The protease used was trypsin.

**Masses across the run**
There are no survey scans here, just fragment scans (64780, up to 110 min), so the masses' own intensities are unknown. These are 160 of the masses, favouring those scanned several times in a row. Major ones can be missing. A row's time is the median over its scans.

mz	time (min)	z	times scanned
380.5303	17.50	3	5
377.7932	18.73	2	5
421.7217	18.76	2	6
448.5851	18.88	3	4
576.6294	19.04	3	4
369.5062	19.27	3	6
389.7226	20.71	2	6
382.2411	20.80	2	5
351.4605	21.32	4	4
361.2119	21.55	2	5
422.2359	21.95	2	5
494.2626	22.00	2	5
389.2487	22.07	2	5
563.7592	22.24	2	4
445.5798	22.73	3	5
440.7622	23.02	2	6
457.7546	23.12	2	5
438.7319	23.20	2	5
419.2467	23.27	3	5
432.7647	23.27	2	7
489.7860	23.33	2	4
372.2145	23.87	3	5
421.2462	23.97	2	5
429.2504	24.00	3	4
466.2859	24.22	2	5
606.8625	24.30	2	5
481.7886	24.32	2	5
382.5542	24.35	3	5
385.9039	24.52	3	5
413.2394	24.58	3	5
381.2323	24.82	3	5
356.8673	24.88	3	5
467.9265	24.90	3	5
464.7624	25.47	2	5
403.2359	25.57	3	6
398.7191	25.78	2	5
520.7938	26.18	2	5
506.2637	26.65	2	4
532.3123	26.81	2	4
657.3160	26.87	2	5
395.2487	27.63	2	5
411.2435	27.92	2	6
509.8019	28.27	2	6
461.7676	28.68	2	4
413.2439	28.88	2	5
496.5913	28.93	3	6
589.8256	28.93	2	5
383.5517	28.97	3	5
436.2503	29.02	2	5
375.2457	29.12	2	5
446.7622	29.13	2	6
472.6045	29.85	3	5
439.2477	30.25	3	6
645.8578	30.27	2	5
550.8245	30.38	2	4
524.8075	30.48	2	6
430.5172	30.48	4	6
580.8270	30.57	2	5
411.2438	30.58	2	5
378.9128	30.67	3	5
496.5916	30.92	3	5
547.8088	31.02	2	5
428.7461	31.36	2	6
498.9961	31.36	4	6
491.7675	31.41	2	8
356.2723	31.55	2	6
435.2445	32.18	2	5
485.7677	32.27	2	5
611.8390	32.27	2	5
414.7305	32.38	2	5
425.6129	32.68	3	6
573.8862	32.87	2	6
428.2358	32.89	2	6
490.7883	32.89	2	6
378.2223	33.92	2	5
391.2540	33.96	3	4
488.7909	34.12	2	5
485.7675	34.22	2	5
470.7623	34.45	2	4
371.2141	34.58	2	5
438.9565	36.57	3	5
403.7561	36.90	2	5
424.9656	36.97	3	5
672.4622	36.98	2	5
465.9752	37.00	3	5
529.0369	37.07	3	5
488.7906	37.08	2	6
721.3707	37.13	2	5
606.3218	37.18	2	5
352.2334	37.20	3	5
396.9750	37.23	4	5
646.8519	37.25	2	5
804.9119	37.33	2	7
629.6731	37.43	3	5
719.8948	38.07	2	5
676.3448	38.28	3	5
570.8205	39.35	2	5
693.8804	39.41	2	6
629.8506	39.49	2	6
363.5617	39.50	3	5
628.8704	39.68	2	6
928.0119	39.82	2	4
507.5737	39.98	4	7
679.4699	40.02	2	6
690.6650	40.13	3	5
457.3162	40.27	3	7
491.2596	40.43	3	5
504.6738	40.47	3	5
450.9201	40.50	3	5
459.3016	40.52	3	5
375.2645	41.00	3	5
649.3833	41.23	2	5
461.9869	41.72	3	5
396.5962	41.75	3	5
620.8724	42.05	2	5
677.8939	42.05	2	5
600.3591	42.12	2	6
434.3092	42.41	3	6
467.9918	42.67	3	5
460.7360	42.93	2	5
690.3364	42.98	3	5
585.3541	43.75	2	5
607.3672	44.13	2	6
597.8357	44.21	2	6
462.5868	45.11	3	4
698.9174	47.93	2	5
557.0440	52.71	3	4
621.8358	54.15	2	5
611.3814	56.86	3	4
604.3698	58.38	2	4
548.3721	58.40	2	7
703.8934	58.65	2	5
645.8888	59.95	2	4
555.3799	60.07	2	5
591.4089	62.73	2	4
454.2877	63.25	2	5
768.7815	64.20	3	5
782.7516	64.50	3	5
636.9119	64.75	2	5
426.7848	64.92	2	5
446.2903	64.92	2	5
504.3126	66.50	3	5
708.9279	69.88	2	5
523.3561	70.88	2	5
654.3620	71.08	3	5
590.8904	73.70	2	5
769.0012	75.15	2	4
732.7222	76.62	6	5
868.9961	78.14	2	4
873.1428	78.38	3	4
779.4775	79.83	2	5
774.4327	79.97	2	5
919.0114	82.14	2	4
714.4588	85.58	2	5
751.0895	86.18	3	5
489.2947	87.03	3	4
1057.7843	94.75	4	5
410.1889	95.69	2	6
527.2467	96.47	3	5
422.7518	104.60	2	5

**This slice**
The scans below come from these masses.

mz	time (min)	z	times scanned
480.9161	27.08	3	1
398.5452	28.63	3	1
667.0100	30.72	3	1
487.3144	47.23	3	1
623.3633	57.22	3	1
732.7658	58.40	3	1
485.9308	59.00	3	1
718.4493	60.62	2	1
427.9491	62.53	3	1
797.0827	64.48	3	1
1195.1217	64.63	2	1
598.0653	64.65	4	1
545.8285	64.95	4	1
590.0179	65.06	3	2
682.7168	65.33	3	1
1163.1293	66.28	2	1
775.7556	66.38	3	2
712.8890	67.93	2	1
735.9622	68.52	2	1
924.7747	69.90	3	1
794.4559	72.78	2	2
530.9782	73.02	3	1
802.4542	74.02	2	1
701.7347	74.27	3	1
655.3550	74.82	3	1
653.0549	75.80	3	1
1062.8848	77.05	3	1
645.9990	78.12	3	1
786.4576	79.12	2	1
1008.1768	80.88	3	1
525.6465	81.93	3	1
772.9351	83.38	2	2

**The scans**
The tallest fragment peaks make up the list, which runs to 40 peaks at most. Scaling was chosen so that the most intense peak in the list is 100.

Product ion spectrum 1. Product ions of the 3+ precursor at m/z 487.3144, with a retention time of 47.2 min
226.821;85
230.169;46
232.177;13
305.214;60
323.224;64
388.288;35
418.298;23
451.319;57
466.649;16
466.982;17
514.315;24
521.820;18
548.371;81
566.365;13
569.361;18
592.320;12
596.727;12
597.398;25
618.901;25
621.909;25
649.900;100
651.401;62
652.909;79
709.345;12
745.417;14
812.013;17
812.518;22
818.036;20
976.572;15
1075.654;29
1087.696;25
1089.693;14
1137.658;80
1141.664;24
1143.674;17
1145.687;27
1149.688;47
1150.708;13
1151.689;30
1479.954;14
Best match: no peptide assigned

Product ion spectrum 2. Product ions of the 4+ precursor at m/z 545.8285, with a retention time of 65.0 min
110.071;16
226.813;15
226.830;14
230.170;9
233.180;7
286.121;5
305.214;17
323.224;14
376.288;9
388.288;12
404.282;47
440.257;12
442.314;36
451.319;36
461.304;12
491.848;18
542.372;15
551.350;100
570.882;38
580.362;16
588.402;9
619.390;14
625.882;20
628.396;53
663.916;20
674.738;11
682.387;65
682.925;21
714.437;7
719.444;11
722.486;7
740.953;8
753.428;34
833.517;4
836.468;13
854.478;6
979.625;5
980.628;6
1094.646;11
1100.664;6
Best match: [TMTpro]-VFMATAN[Deamidated]GTVK[TMTpro]K[TMTpro]
Conf.: confident, 99%
Marked peaks: y1 at 451.319; y2^2 at 442.314; y3^2 at 491.848; y4^2 at 542.372; y5^2 at 570.882; y6^2 at 628.396; y7^2 at 663.916; y8^2 at 714.437; b1 at 404.282; b2 at 551.350; b3 at 682.387; b4 at 753.428; b5 at 854.478; y6-18^2 at 619.390; y9-18^2 at 740.953; b5-18 at 836.468; a1 at 376.288; intact tag at 305.214

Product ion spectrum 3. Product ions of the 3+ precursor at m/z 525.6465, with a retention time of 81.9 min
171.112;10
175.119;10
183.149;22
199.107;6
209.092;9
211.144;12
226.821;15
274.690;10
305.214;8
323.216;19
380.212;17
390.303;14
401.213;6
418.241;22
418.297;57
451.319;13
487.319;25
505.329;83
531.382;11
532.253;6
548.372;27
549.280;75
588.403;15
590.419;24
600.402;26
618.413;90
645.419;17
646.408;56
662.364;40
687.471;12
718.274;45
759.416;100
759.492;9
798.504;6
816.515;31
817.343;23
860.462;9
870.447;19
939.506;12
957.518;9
Best match: [TMTpro]-ISLPTPIMSGVR
Conf.: confident, 99%
Marked peaks: y1 at 175.119; y4 at 418.241; y5 at 549.280; y6 at 662.364; y7 at 759.416; y7^2 at 380.212; y8 at 860.462; y9 at 957.518; b1 at 418.297; b2 at 505.329; b3 at 618.413; b5 at 816.515; y4-17 at 401.213; y5-17 at 532.253; y9-18 at 939.506; b2-18 at 487.319; b3-18 at 600.402; b5-18 at 798.504; a1 at 390.303; a3 at 590.419; int(PT-28) at 171.112; int(LP-28) at 183.149; int(PT) at 199.107; int(LP) at 211.144; intact tag at 305.214

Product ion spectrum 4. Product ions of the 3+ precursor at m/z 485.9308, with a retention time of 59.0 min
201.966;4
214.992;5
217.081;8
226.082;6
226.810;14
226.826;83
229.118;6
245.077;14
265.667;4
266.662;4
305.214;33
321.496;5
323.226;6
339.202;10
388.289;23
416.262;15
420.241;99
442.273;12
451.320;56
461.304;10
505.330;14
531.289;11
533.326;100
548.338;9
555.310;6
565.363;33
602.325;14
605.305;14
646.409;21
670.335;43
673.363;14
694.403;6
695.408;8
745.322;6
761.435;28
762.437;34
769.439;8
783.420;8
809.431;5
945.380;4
Best match: [TMTpro]-SYDIAADIQR
Conf.: probable, 90%
Marked peaks: y3 at 416.262; y4 at 531.289; y5 at 602.325; y6 at 673.363; b2 at 555.310; b3 at 670.335; b4 at 783.420; intact tag at 305.214

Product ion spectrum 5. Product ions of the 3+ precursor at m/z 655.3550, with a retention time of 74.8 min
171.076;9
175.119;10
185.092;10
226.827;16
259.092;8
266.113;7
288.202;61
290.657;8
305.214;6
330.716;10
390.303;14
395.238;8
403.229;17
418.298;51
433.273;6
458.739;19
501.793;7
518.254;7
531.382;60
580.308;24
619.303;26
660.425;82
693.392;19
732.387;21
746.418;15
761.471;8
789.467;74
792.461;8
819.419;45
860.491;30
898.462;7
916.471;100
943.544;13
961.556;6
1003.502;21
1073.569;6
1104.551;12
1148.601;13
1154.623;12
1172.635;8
Best match: [TMTpro]-IIEEATSPSLTDDLR
Conf.: confident, 99%
Marked peaks: y1 at 175.119; y2 at 288.202; y3 at 403.229; y4 at 518.254; y5 at 619.303; y6 at 732.387; y7 at 819.419; y8 at 916.471; y8^2 at 458.739; y9 at 1003.502; y10 at 1104.551; b1 at 418.298; b2 at 531.382; b3 at 660.425; b4 at 789.467; b6 at 961.556; y8-18 at 898.462; b6-18 at 943.544; a1 at 390.303; a4 at 761.471; int(SP) at 185.092; int(EE) at 259.092; intact tag at 305.214
Likely co-fragmented peptide: [TMTpro]-AGM[Oxidation]IVVNVNPLYTPR [z=3] - b2 at 433.273; b3 at 580.308; b4 at 693.392; y6 at 746.418; b5 at 792.461; y9 at 1073.569; y10 at 1172.635

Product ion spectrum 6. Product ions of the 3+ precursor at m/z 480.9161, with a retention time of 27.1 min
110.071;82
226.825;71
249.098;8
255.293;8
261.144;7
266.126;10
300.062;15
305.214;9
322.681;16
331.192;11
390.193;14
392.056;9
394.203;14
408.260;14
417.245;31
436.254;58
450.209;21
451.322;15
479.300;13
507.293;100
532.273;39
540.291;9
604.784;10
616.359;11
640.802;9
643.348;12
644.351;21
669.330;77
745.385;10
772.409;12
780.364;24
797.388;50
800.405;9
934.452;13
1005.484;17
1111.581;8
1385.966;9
Best match: [TMTpro]-MAHQHDRLE
Conf.: confident, 99%
Marked peaks: y2 at 261.144; y3 at 417.245; y4 at 532.273; y5 at 669.330; y6 at 797.388; y7 at 934.452; y8 at 1005.484; b1 at 436.254; b2 at 507.293; b3 at 644.351; b3^2 at 322.681; b4 at 772.409; y6-17 at 780.364; y6-18^2 at 390.193; a1 at 408.260; a2 at 479.300; a3 at 616.359; int(HQ) at 266.126; imm H at 110.071; intact tag at 305.214

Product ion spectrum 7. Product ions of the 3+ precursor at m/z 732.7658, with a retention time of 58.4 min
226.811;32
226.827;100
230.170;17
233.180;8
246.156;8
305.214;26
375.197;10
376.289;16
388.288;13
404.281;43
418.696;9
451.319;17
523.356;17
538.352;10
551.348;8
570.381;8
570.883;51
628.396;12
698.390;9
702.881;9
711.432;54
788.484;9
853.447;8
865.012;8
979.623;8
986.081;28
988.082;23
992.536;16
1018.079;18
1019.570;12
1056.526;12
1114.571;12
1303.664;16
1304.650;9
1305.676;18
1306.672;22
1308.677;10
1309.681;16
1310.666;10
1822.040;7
Against scan 2, this peptide measures about 15.99 Da heavier. The peaks in common include scan 2's b1, b2, y1, y5^2 and y6^2. Shifted by that mass: that scan's b3 to 698.390.
Best match: [TMTpro]-VFM[Oxidation]ATAN[Deamidated]GTVK[TMTpro]K[TMTpro]
Conf.: confident, 99%
Marked peaks: y1 at 451.319; y5^2 at 570.883; y6^2 at 628.396; b1 at 404.281; b2 at 551.348; b3 at 698.390; b7 at 1056.526; b7-64 at 992.536; a1 at 376.289; a2 at 523.356; precursor-64^3 at 711.432; intact tag at 305.214

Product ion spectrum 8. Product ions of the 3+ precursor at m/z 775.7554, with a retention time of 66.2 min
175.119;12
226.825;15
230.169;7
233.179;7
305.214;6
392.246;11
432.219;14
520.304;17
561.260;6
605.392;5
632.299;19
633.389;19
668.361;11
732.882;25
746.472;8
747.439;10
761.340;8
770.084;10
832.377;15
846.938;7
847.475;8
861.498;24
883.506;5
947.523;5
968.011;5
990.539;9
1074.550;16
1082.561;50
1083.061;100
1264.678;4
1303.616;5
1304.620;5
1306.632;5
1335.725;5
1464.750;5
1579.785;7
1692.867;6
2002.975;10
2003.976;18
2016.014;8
Best match: [TMTpro]-SQILDEAK[TMTpro]AEAEQER
Conf.: confident, 99%
Marked peaks: y1 at 175.119; y3 at 432.219; y4 at 561.260; y5 at 632.299; y6 at 761.340; y7 at 832.377; y8 at 1264.678; y9 at 1335.725; y9^2 at 668.361; y10 at 1464.750; y10^2 at 732.882; y11 at 1579.785; y12 at 1692.867; y12^2 at 846.938; b1 at 392.246; b2 at 520.304; b3 at 633.389; b4 at 746.472; b5 at 861.498; b6 at 990.539; b8^2 at 747.439; b10^2 at 847.475; b12^2 at 947.523; a3 at 605.392; precursor-17^3 at 770.084; intact tag at 305.214

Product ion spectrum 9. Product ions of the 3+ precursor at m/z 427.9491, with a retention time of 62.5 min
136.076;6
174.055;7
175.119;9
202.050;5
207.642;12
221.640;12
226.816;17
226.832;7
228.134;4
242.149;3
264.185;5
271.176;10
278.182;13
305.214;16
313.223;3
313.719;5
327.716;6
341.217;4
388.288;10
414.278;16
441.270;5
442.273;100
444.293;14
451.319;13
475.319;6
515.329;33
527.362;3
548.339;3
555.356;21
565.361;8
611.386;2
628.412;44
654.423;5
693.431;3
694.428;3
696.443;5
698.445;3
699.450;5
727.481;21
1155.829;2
Best match: [TMTpro]-HIVIAGVLR
Conf.: confident, 99%
Marked peaks: y1 at 175.119; y4 at 444.293; y5 at 515.329; y6 at 628.412; y7 at 727.481; b1 at 442.273; b1^2 at 221.640; b2 at 555.356; b2^2 at 278.182; b3 at 654.423; b3^2 at 327.716; y2-17 at 271.176; y6-17 at 611.386; a1 at 414.278; a2 at 527.362; int(AGV) at 228.134; int(IAG) at 242.149; int(VIAG) at 341.217; intact tag at 305.214

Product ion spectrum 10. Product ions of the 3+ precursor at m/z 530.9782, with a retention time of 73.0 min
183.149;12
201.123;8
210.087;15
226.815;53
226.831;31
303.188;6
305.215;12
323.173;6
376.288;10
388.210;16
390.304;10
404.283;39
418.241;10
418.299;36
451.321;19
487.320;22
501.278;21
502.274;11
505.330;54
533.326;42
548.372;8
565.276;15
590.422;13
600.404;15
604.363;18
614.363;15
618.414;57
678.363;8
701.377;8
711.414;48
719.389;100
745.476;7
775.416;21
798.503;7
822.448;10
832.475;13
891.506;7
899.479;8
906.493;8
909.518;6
Relative to scan 3, this peptide measures about 16.00 Da heavier. Shared peaks include that scan's b1, b2, b3 and y4. Moved by the same mass, divided by the ion's charge: that scan's y5 to 565.276, y6 to 678.363, y7 to 775.416, y7^2 to 388.210.
Best match: [TMTpro]-ISLPTPIM[Oxidation]SGVR
Conf.: confident, 99%
Marked peaks: y4 at 418.241; y5 at 565.276; y6 at 678.363; y7 at 775.416; y7^2 at 388.210; b1 at 418.299; b2 at 505.330; b3 at 618.414; y5-64 at 501.278; y6-64 at 614.363; y7-64 at 711.414; y9-64 at 909.518; b2-18 at 487.320; b3-18 at 600.404; b5-18 at 798.503; a1 at 390.304; a3 at 590.422; intact tag at 305.215

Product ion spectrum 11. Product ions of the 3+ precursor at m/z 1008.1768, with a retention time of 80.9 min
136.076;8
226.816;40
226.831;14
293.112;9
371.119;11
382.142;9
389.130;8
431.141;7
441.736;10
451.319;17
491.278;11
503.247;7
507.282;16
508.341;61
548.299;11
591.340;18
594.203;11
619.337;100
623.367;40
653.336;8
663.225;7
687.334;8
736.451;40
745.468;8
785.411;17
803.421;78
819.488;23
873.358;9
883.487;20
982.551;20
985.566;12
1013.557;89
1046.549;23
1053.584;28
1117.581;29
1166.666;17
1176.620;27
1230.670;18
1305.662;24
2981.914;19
Best match: [TMTpro]-GEGAPSPIYEGEDSVIAYM[Oxidation]LDGK[TMTpro]
Conf.: confident, 99%
Marked peaks: y1 at 451.319; y2 at 508.341; y3 at 623.367; y4 at 736.451; y5 at 883.487; y6 at 1046.549; y7 at 1117.581; y8 at 1230.670; b2 at 491.278; b3 at 548.299; b4 at 619.337; b6 at 803.421; b8 at 1013.557; b9 at 1176.620; b10 at 1305.662; y5-64 at 819.488; y6-64 at 982.551; y7-64 at 1053.584; y8-64 at 1166.666; b6-18 at 785.411; a4 at 591.340; a8 at 985.566; int(YE) at 293.112; int(AYM[Oxidation]) at 382.142; int(GEDS) at 389.130; int(EGED) at 431.141; int(PIYE) at 503.247; int(PSPIYE) at 687.334; imm Y at 136.076

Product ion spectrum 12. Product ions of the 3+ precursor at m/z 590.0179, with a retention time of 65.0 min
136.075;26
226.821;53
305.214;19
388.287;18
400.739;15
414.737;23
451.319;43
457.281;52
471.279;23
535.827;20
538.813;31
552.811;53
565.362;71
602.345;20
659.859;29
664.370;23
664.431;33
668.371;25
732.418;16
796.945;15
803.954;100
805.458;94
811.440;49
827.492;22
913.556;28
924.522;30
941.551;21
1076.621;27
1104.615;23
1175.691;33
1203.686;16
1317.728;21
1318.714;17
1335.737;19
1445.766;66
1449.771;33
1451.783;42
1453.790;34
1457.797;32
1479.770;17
Best match: [TMTpro]-RYGFIYVNK[TMTpro]
Conf.: confident, 99%
Marked peaks: y1 at 451.319; y2 at 565.362; y3 at 664.431; y4 at 827.492; b4^2 at 414.737; b5 at 941.551; b5^2 at 471.279; b6 at 1104.615; b6^2 at 552.811; b7 at 1203.686; b7^2 at 602.345; b8 at 1317.728; b3-17 at 664.370; b4-17 at 811.440; b5-17 at 924.522; a5 at 913.556; a6 at 1076.621; a7 at 1175.691; imm Y at 136.075; intact tag at 305.214

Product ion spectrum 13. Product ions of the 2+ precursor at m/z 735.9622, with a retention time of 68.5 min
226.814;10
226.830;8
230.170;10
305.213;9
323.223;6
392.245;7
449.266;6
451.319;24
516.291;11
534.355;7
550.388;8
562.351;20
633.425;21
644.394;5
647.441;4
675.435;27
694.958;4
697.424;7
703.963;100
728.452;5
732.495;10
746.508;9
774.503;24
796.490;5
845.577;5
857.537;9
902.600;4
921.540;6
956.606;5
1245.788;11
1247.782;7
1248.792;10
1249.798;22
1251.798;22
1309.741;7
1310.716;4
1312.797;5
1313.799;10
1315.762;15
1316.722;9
Best match: [TMTpro]-SGLLVM[Oxidation]VK[TMTpro]
Conf.: confident, 99%
Marked peaks: y1 at 451.319; y2 at 550.388; y3 at 697.424; y4 at 796.490; b1 at 392.245; b2 at 449.266; b3 at 562.351; b4 at 675.435; b5 at 774.503; b6 at 921.540; y3-64 at 633.425; y4-64 at 732.495; y5-64 at 845.577; b6-64 at 857.537; b7-64 at 956.606; a3 at 534.355; a4 at 647.441; a5 at 746.508; precursor-64^2 at 703.963; intact tag at 305.213

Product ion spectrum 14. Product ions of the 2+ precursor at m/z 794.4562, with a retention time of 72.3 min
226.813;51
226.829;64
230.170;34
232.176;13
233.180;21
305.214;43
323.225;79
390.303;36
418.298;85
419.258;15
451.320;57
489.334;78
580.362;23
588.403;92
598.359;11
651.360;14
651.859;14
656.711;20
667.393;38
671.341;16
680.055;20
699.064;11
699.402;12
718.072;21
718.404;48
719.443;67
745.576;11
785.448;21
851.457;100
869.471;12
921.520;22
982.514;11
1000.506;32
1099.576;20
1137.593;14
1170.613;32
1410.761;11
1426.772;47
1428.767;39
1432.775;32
Best match: [TMTpro]-IAVMW[Oxidation]SEK[TMTpro]
Conf.: likely, 80%
Not ruled out: [TMTpro]-IAVM[Oxidation]WSEK[TMTpro] - unlikely, 15%
Positional isomers that this scan does not fully resolve.
Marked peaks (top candidate): y1 at 451.320; y2 at 580.362; y3 at 667.393; y4 at 869.471; y5 at 1000.506; y6 at 1099.576; y7 at 1170.613; b1 at 418.298; b2 at 489.334; b3 at 588.403; b4 at 719.443; b5 at 921.520; b7 at 1137.593; y4-18 at 851.457; a1 at 390.303; precursor-18^2 at 785.448; intact tag at 305.214

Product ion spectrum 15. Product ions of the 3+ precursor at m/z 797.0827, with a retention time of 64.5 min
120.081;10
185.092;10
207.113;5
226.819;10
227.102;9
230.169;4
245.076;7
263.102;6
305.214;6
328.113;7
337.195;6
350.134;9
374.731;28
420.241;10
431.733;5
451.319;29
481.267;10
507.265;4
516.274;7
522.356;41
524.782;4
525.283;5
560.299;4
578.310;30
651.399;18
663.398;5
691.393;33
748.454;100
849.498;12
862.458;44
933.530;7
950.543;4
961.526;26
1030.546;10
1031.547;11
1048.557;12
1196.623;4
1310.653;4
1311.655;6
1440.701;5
Best match: [TMTpro]-DGTIGNVSFDETTPEAK[TMTpro]
Conf.: confident, 99%
Marked peaks: y1 at 451.319; y2 at 522.356; y3 at 651.399; y4 at 748.454; y4^2 at 374.731; y5 at 849.498; y6 at 950.543; b1 at 420.241; b3 at 578.310; b4 at 691.393; b6 at 862.458; b7 at 961.526; b8 at 1048.557; b10 at 1310.653; b3-18 at 560.299; b8-18 at 1030.546; a4 at 663.398; a7 at 933.530; int(PE) at 227.102; int(DE) at 245.076; int(FD) at 263.102; int(SFD) at 350.134; imm F at 120.081; intact tag at 305.214; b8-18 iso1 at 1031.547; b10 iso1 at 1311.655

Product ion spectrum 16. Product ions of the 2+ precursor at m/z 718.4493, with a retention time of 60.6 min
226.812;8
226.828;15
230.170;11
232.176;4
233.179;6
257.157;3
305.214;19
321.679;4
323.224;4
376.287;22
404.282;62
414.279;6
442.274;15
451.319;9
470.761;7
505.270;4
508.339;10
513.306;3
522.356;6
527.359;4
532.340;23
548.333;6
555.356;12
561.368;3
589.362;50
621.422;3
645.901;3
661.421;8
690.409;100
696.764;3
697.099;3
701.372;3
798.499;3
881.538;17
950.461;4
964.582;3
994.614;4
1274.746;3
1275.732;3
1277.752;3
Best match: [TMTpro]-HLPYIGK[TMTpro]
Conf.: confident, 99%
Marked peaks: y1 at 451.319; y2 at 508.339; y3 at 621.422; y5 at 881.538; y6 at 994.614; b1 at 442.274; b2 at 555.356; a1 at 414.279; a2 at 527.359; intact tag at 305.214

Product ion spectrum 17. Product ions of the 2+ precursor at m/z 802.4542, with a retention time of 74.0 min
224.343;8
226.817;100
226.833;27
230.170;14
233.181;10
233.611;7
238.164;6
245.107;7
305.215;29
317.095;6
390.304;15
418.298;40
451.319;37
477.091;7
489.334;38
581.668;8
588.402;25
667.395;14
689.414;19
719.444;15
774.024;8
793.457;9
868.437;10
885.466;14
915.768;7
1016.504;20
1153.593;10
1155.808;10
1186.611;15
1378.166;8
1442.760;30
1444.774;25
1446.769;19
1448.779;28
Best match: [TMTpro]-IAVMW[Dioxidation]SEK[TMTpro]
Conf.: probable, 90%
Marked peaks: y1 at 451.319; y3 at 667.395; y4 at 885.466; y5 at 1016.504; y7 at 1186.611; b1 at 418.298; b2 at 489.334; b3 at 588.402; b4 at 719.444; b7 at 1153.593; y4-17 at 868.437; a1 at 390.304; intact tag at 305.215

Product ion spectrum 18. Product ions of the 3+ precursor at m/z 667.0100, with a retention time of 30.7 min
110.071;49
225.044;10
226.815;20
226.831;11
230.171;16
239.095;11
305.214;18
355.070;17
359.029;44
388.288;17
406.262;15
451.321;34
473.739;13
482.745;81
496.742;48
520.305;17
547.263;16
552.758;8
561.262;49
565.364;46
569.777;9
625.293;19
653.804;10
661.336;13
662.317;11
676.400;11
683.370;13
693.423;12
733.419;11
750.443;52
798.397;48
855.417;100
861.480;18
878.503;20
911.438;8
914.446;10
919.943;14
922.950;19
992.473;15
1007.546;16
Best match: [TMTpro]-TNYDGHEQGQNK[TMTpro]
Conf.: confident, 99%
Marked peaks: y1 at 451.321; y2 at 565.364; y3 at 693.423; y4 at 750.443; y5 at 878.503; y6 at 1007.546; b1 at 406.262; b2 at 520.305; b3 at 683.370; b4 at 798.397; b5 at 855.417; b6 at 992.473; b6^2 at 496.742; b7^2 at 561.262; b8^2 at 625.293; b9^2 at 653.804; y3-17 at 676.400; y4-17 at 733.419; y5-17 at 861.480; precursor-17^3 at 661.336; imm H at 110.071; intact tag at 305.214

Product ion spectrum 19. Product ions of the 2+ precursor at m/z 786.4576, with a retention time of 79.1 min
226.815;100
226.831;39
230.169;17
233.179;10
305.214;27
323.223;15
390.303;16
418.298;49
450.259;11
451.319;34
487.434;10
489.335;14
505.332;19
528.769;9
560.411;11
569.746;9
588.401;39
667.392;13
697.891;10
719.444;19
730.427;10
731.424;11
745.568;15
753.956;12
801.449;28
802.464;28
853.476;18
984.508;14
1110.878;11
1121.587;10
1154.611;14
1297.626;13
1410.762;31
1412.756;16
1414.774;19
Relative to scan 17, the neutral mass is about 31.99 Da lighter. The peaks in common include scan 17's b1, b2, b3, b4, y1 and y3. Moved by the same mass: that scan's b7 to 1121.587, y4 to 853.476, y5 to 984.508, y7 to 1154.611.
Best match: [TMTpro]-IAVMWSEK[TMTpro]
Conf.: confident, 99%
Marked peaks: y1 at 451.319; y3 at 667.392; y4 at 853.476; y5 at 984.508; y7 at 1154.611; b1 at 418.298; b2 at 489.335; b3 at 588.401; b4 at 719.444; b7 at 1121.587; a1 at 390.303; a3 at 560.411; intact tag at 305.214

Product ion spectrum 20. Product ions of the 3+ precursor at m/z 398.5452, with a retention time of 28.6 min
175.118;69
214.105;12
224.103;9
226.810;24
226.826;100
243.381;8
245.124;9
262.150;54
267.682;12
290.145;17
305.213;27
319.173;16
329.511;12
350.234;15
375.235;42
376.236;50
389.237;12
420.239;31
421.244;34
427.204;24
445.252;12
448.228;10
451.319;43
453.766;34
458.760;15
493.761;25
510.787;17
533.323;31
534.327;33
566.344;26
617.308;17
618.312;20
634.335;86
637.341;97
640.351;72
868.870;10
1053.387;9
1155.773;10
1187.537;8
Best match: [Acetyl]-MNIRPLHDR
Conf.: confident, 99%
Marked peaks: y1 at 175.118; y2 at 290.145; y3 at 427.204; y3^2 at 214.105; y5 at 637.341; y5^2 at 319.173; y7^2 at 453.766; y8^2 at 510.787; y7-17^2 at 445.252

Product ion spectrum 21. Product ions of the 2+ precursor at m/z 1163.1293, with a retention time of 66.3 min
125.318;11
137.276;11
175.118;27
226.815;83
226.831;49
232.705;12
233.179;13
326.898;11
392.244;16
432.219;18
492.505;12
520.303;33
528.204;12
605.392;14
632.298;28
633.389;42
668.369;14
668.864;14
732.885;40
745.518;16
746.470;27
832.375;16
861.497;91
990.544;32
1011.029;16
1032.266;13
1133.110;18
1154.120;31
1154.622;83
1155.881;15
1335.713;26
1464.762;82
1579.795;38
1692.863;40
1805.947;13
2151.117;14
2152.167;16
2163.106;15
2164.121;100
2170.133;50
The same neutral mass as scan 8, at another charge and at about the same time. The peaks in common include scan 8's y5, y7, y9, y9^2, y10, y10^2, y11 and y12.
Best match: [TMTpro]-SQILDEAK[TMTpro]AEAEQER
Conf.: confident, 99%
Marked peaks: y1 at 175.118; y3 at 432.219; y5 at 632.298; y7 at 832.375; y9 at 1335.713; y9^2 at 668.369; y10 at 1464.762; y10^2 at 732.885; y11 at 1579.795; y12 at 1692.863; y13 at 1805.947; b1 at 392.244; b2 at 520.303; b3 at 633.389; b4 at 746.470; b5 at 861.497; b6 at 990.544; b14 at 2151.117; a3 at 605.392; precursor-18^2 at 1154.120; precursor-17^2 at 1154.622; y9^2 iso1 at 668.864

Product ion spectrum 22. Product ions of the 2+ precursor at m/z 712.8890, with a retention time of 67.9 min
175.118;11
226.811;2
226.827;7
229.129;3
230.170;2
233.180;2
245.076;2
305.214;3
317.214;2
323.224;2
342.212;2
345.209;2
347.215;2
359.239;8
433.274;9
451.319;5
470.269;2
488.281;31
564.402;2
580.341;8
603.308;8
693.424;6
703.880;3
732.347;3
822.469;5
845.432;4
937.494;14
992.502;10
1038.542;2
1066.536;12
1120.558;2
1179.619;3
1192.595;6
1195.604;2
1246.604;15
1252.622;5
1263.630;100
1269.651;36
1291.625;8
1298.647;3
Best match: [TMTpro]-QFLEDELAR
Conf.: confident, 99%
Marked peaks: y1 at 175.118; y3 at 359.239; y4 at 488.281; y5 at 603.308; y6 at 732.347; y7 at 845.432; y8 at 992.502; b1 at 433.274; b2 at 580.341; b3 at 693.424; b4 at 822.469; b5 at 937.494; b6 at 1066.536; b7 at 1179.619; y2-17 at 229.129; y3-17 at 342.212; y4-18 at 470.269; a6 at 1038.542; precursor-18^2 at 703.880; int(ED) at 245.076; intact tag at 305.214

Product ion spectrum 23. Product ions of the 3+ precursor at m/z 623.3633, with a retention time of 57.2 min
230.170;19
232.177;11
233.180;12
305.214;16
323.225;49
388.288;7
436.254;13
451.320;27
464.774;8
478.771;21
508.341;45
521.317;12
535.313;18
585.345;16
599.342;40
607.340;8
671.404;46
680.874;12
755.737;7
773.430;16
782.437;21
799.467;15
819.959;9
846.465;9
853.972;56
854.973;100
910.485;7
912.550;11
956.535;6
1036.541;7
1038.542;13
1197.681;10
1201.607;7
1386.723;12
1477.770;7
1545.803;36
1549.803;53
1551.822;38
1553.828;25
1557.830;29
Best match: [TMTpro]-MSEEK[TMTpro]FGK[TMTpro]
Conf.: likely, 70%
Marked peaks: y1 at 451.320; y2 at 508.341; b1 at 436.254; b5^2 at 607.340; b6^2 at 680.874; intact tag at 305.214

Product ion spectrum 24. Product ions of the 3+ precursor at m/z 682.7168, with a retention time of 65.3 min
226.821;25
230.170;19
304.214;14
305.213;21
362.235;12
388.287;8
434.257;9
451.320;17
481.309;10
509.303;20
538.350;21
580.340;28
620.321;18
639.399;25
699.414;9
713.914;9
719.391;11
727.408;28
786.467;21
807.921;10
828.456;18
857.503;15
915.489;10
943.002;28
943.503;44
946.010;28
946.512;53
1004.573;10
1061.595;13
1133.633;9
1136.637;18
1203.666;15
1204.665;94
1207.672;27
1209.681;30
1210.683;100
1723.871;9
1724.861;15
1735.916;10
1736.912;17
Best match: [TMTpro]-EADVLSYEIDRK[TMTpro]
Conf.: probable, 90%
Marked peaks: y1 at 451.320; y2^2 at 304.214; y9^2 at 713.914; b1 at 434.257; b3 at 620.321; b4 at 719.391; intact tag at 305.213
Likely co-fragmented peptide: [TMTpro]-GFAFTSK[TMTpro] [z=2] - b2 at 509.303; y2 at 538.350; b3 at 580.340; y3 at 639.399; b4 at 727.408; y4 at 786.467; b5 at 828.456; y5 at 857.503; b6 at 915.489; y6 at 1004.573

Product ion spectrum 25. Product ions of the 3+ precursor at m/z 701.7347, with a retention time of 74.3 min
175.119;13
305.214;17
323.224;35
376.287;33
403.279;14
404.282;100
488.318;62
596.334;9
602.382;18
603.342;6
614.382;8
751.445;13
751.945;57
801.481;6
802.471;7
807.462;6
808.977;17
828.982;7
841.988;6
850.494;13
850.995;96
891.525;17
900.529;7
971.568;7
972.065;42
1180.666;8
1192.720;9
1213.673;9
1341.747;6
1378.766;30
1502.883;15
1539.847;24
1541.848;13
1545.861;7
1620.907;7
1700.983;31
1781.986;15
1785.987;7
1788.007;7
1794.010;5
Best match: [TMTpro]-QYPLQLTGFHYK[TMTpro]
Conf.: probable, 90%
Marked peaks: y2 at 614.382; y3 at 751.445; b2 at 596.334; intact tag at 305.214

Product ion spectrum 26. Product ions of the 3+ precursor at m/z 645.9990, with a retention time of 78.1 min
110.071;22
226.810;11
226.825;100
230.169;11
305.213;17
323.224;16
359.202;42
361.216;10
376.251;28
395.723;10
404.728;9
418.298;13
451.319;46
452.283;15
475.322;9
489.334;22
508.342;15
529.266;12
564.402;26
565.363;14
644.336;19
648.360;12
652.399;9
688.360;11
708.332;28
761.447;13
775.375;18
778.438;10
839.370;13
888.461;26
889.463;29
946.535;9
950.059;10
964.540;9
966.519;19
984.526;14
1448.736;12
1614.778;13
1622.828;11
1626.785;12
Best match: [TMTpro]-FLSSSASIMSGEM[Oxidation]LR
Conf.: probable, 90%
Marked peaks: y6 at 708.332; y7 at 839.370; b1 at 452.283; b2 at 565.363; b3 at 652.399; b7 at 984.526; y6-64 at 644.336; y7-64 at 775.375; y8-64 at 888.461; b7-18 at 966.519; intact tag at 305.213; y8-64 iso1 at 889.463
Likely co-fragmented peptide: [TMTpro]-LQTMVSHFTIDPSR [z=3] - y3 at 359.202; y6 at 688.360; b4 at 778.438; b6 at 964.540

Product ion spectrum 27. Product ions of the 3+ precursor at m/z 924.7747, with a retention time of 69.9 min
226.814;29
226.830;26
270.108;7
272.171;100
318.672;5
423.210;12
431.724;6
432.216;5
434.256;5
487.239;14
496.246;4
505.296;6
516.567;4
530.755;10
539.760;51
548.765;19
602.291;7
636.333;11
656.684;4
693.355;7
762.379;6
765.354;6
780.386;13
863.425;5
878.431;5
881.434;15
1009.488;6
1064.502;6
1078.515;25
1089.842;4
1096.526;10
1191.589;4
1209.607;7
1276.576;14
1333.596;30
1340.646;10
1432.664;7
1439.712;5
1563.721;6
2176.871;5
Best match: [TMTpro]-EAMGSTQSIMVGPDGELYGASDPR
Conf.: confident, 99%
Marked peaks: y2 at 272.171; y6 at 602.291; y7 at 765.354; y8 at 878.431; y10 at 1064.502; y12 at 1276.576; y13 at 1333.596; y14 at 1432.664; y15 at 1563.721; b1 at 434.256; b2 at 505.296; b3 at 636.333; b4 at 693.355; b5 at 780.386; b6 at 881.434; b7 at 1009.488; b8 at 1096.526; b9 at 1209.607; b10 at 1340.646; b11 at 1439.712; b5-18 at 762.379; b6-18 at 863.425; b8-18 at 1078.515; b9-18 at 1191.589; int(GPD) at 270.108

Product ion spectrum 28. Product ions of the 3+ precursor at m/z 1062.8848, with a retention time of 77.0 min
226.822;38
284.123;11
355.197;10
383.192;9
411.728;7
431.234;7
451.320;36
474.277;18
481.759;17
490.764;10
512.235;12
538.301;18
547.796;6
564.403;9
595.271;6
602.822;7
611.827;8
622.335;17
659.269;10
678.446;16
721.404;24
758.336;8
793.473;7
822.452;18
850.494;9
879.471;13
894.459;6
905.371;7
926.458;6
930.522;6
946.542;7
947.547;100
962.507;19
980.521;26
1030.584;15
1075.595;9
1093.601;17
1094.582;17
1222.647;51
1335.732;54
Best match: [TMTpro]-TTDVTGTIELPEGVEM[Oxidation]VM[Oxidation]PGDNIK[TMTpro]
Conf.: confident, 99%
Marked peaks: y1 at 451.320; y2 at 564.403; y3 at 678.446; y4 at 793.473; y5 at 850.494; y6 at 947.547; y6^2 at 474.277; y7 at 1094.582; y7^2 at 547.796; y14^2 at 926.458; b3 at 622.335; b4 at 721.404; b5 at 822.452; b6 at 879.471; b7 at 980.521; b8 at 1093.601; b9 at 1222.647; b10 at 1335.732; y6-17 at 930.522; y7-64 at 1030.584; y14-64^2 at 894.459; b7-18 at 962.507; b8-18 at 1075.595; int(PEG) at 284.123; int(PEGV) at 383.192; int(PEGVE) at 512.235; int(PEGVEM[Oxidation]) at 659.269

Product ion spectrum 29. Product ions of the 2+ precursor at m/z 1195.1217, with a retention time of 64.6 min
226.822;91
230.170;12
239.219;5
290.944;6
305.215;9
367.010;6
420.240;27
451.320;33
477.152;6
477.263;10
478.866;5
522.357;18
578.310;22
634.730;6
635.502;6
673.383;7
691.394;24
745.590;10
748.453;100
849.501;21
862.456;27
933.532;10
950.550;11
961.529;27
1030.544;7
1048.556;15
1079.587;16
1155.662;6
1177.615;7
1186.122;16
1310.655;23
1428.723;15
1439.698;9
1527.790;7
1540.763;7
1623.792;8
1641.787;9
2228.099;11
The same neutral mass as scan 15, at another charge and at about the same time. Recurring here: that scan's b7, b8, b10, y1, y2, y4, y5 and y6.
Best match: [TMTpro]-DGTIGNVSFDETTPEAK[TMTpro]
Conf.: confident, 99%
Marked peaks: y1 at 451.320; y2 at 522.357; y4 at 748.453; y5 at 849.501; y6 at 950.550; y7 at 1079.587; y10 at 1428.723; y11 at 1527.790; b1 at 420.240; b2 at 477.263; b3 at 578.310; b4 at 691.394; b6 at 862.456; b7 at 961.529; b8 at 1048.556; b10 at 1310.655; b11 at 1439.698; b12 at 1540.763; b13 at 1641.787; y6-17 at 933.532; b4-18 at 673.383; b8-18 at 1030.544; b9-18 at 1177.615; b13-18 at 1623.792; precursor-18^2 at 1186.122; intact tag at 305.215

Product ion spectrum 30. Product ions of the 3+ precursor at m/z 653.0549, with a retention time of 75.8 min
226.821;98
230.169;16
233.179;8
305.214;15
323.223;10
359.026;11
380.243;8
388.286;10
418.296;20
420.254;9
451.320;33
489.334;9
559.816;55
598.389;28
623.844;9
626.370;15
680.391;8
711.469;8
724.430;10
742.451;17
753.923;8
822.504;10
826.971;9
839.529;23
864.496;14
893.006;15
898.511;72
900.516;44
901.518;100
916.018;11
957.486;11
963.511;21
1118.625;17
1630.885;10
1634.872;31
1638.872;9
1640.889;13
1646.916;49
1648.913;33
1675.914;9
Best match: [TMTpro]-LANRPFDQIFK[TMTpro]
Conf.: confident, 99%
Marked peaks: y1 at 451.320; y2 at 598.389; y3 at 711.469; y4 at 839.529; b1 at 418.296; b2 at 489.334; b4^2 at 380.243; b7 at 1118.625; b7^2 at 559.816; b8^2 at 623.844; b9^2 at 680.391; b10^2 at 753.923; y4-17 at 822.504; b4-17 at 742.451; b5-17^2 at 420.254; intact tag at 305.214

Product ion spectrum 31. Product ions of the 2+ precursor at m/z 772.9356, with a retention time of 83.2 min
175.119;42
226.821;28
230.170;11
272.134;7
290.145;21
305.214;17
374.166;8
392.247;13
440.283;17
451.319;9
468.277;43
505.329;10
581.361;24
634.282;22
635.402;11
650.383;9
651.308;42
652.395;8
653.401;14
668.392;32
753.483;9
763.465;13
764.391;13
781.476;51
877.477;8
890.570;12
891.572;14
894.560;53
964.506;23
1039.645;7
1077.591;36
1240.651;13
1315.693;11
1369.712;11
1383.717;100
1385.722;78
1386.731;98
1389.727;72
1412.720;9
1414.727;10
Best match: [TMTpro]-YLSLLPYTDR
Conf.: confident, 99%
Marked peaks: y1 at 175.119; y2 at 290.145; y5 at 651.308; y6 at 764.391; y7 at 877.477; y8 at 964.506; y9 at 1077.591; b1 at 468.277; b2 at 581.361; b3 at 668.392; b4 at 781.476; b5 at 894.560; y2-18 at 272.134; y3-17 at 374.166; y5-17 at 634.282; b3-18 at 650.383; b4-18 at 763.465; a1 at 440.283; a4 at 753.483; intact tag at 305.214

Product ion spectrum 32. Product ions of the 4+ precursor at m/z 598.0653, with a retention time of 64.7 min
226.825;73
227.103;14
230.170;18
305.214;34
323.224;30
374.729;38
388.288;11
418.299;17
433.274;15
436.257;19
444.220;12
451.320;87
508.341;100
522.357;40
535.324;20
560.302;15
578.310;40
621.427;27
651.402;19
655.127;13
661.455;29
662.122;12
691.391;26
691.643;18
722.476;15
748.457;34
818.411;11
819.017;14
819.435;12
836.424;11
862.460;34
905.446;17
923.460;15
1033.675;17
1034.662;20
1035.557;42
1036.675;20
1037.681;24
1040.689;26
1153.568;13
The same neutral mass as scan 29, in a different charge state and at about the same time. The peaks in common include scan 29's b3, b4, b6, y1, y2 and y4.
Best match: [TMTpro]-DGTIGNVSFDETTPEAK[TMTpro]
Conf.: probable, 90%
Marked peaks: y1 at 451.320; y2 at 522.357; y3 at 651.402; y4 at 748.457; y4^2 at 374.729; b3 at 578.310; b4 at 691.391; b6 at 862.460; b3-18 at 560.302; intact tag at 305.214

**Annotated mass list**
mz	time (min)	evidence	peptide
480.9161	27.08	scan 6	[TMTpro]-MAHQHDRLE
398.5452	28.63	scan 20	[Acetyl]-MNIRPLHDR
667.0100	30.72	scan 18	[TMTpro]-TNYDGHEQGQNK[TMTpro]
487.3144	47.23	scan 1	unlabelled
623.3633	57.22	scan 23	[TMTpro]-MSEEK[TMTpro]FGK[TMTpro] (uncertain)
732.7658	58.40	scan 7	[TMTpro]-VFM[Oxidation]ATAN[Deamidated]GTVK[TMTpro]K[TMTpro]
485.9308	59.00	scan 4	[TMTpro]-SYDIAADIQR
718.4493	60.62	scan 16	[TMTpro]-HLPYIGK[TMTpro]
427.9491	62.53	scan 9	[TMTpro]-HIVIAGVLR
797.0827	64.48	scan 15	[TMTpro]-DGTIGNVSFDETTPEAK[TMTpro]
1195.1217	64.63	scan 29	[TMTpro]-DGTIGNVSFDETTPEAK[TMTpro]
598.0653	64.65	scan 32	[TMTpro]-DGTIGNVSFDETTPEAK[TMTpro]
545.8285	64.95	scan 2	[TMTpro]-VFMATAN[Deamidated]GTVK[TMTpro]K[TMTpro]
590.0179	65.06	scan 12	[TMTpro]-RYGFIYVNK[TMTpro]
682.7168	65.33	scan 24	[TMTpro]-EADVLSYEIDRK[TMTpro]
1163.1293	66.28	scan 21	[TMTpro]-SQILDEAK[TMTpro]AEAEQER
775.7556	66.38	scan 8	[TMTpro]-SQILDEAK[TMTpro]AEAEQER
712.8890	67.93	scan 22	[TMTpro]-QFLEDELAR
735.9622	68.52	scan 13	[TMTpro]-SGLLVM[Oxidation]VK[TMTpro]
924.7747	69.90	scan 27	[TMTpro]-EAMGSTQSIMVGPDGELYGASDPR
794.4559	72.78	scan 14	[TMTpro]-IAVMW[Oxidation]SEK[TMTpro] (site uncertain)
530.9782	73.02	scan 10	[TMTpro]-ISLPTPIM[Oxidation]SGVR
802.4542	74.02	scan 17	[TMTpro]-IAVMW[Dioxidation]SEK[TMTpro]
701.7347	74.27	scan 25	[TMTpro]-QYPLQLTGFHYK[TMTpro]
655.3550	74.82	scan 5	[TMTpro]-IIEEATSPSLTDDLR
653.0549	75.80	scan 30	[TMTpro]-LANRPFDQIFK[TMTpro]
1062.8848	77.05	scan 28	[TMTpro]-TTDVTGTIELPEGVEM[Oxidation]VM[Oxidation]PGDNIK[TMTpro]
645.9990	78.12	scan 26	[TMTpro]-FLSSSASIMSGEM[Oxidation]LR
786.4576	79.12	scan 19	[TMTpro]-IAVMWSEK[TMTpro]
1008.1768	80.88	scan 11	[TMTpro]-GEGAPSPIYEGEDSVIAYM[Oxidation]LDGK[TMTpro]
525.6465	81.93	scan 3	[TMTpro]-ISLPTPIMSGVR
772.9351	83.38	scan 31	[TMTpro]-YLSLLPYTDR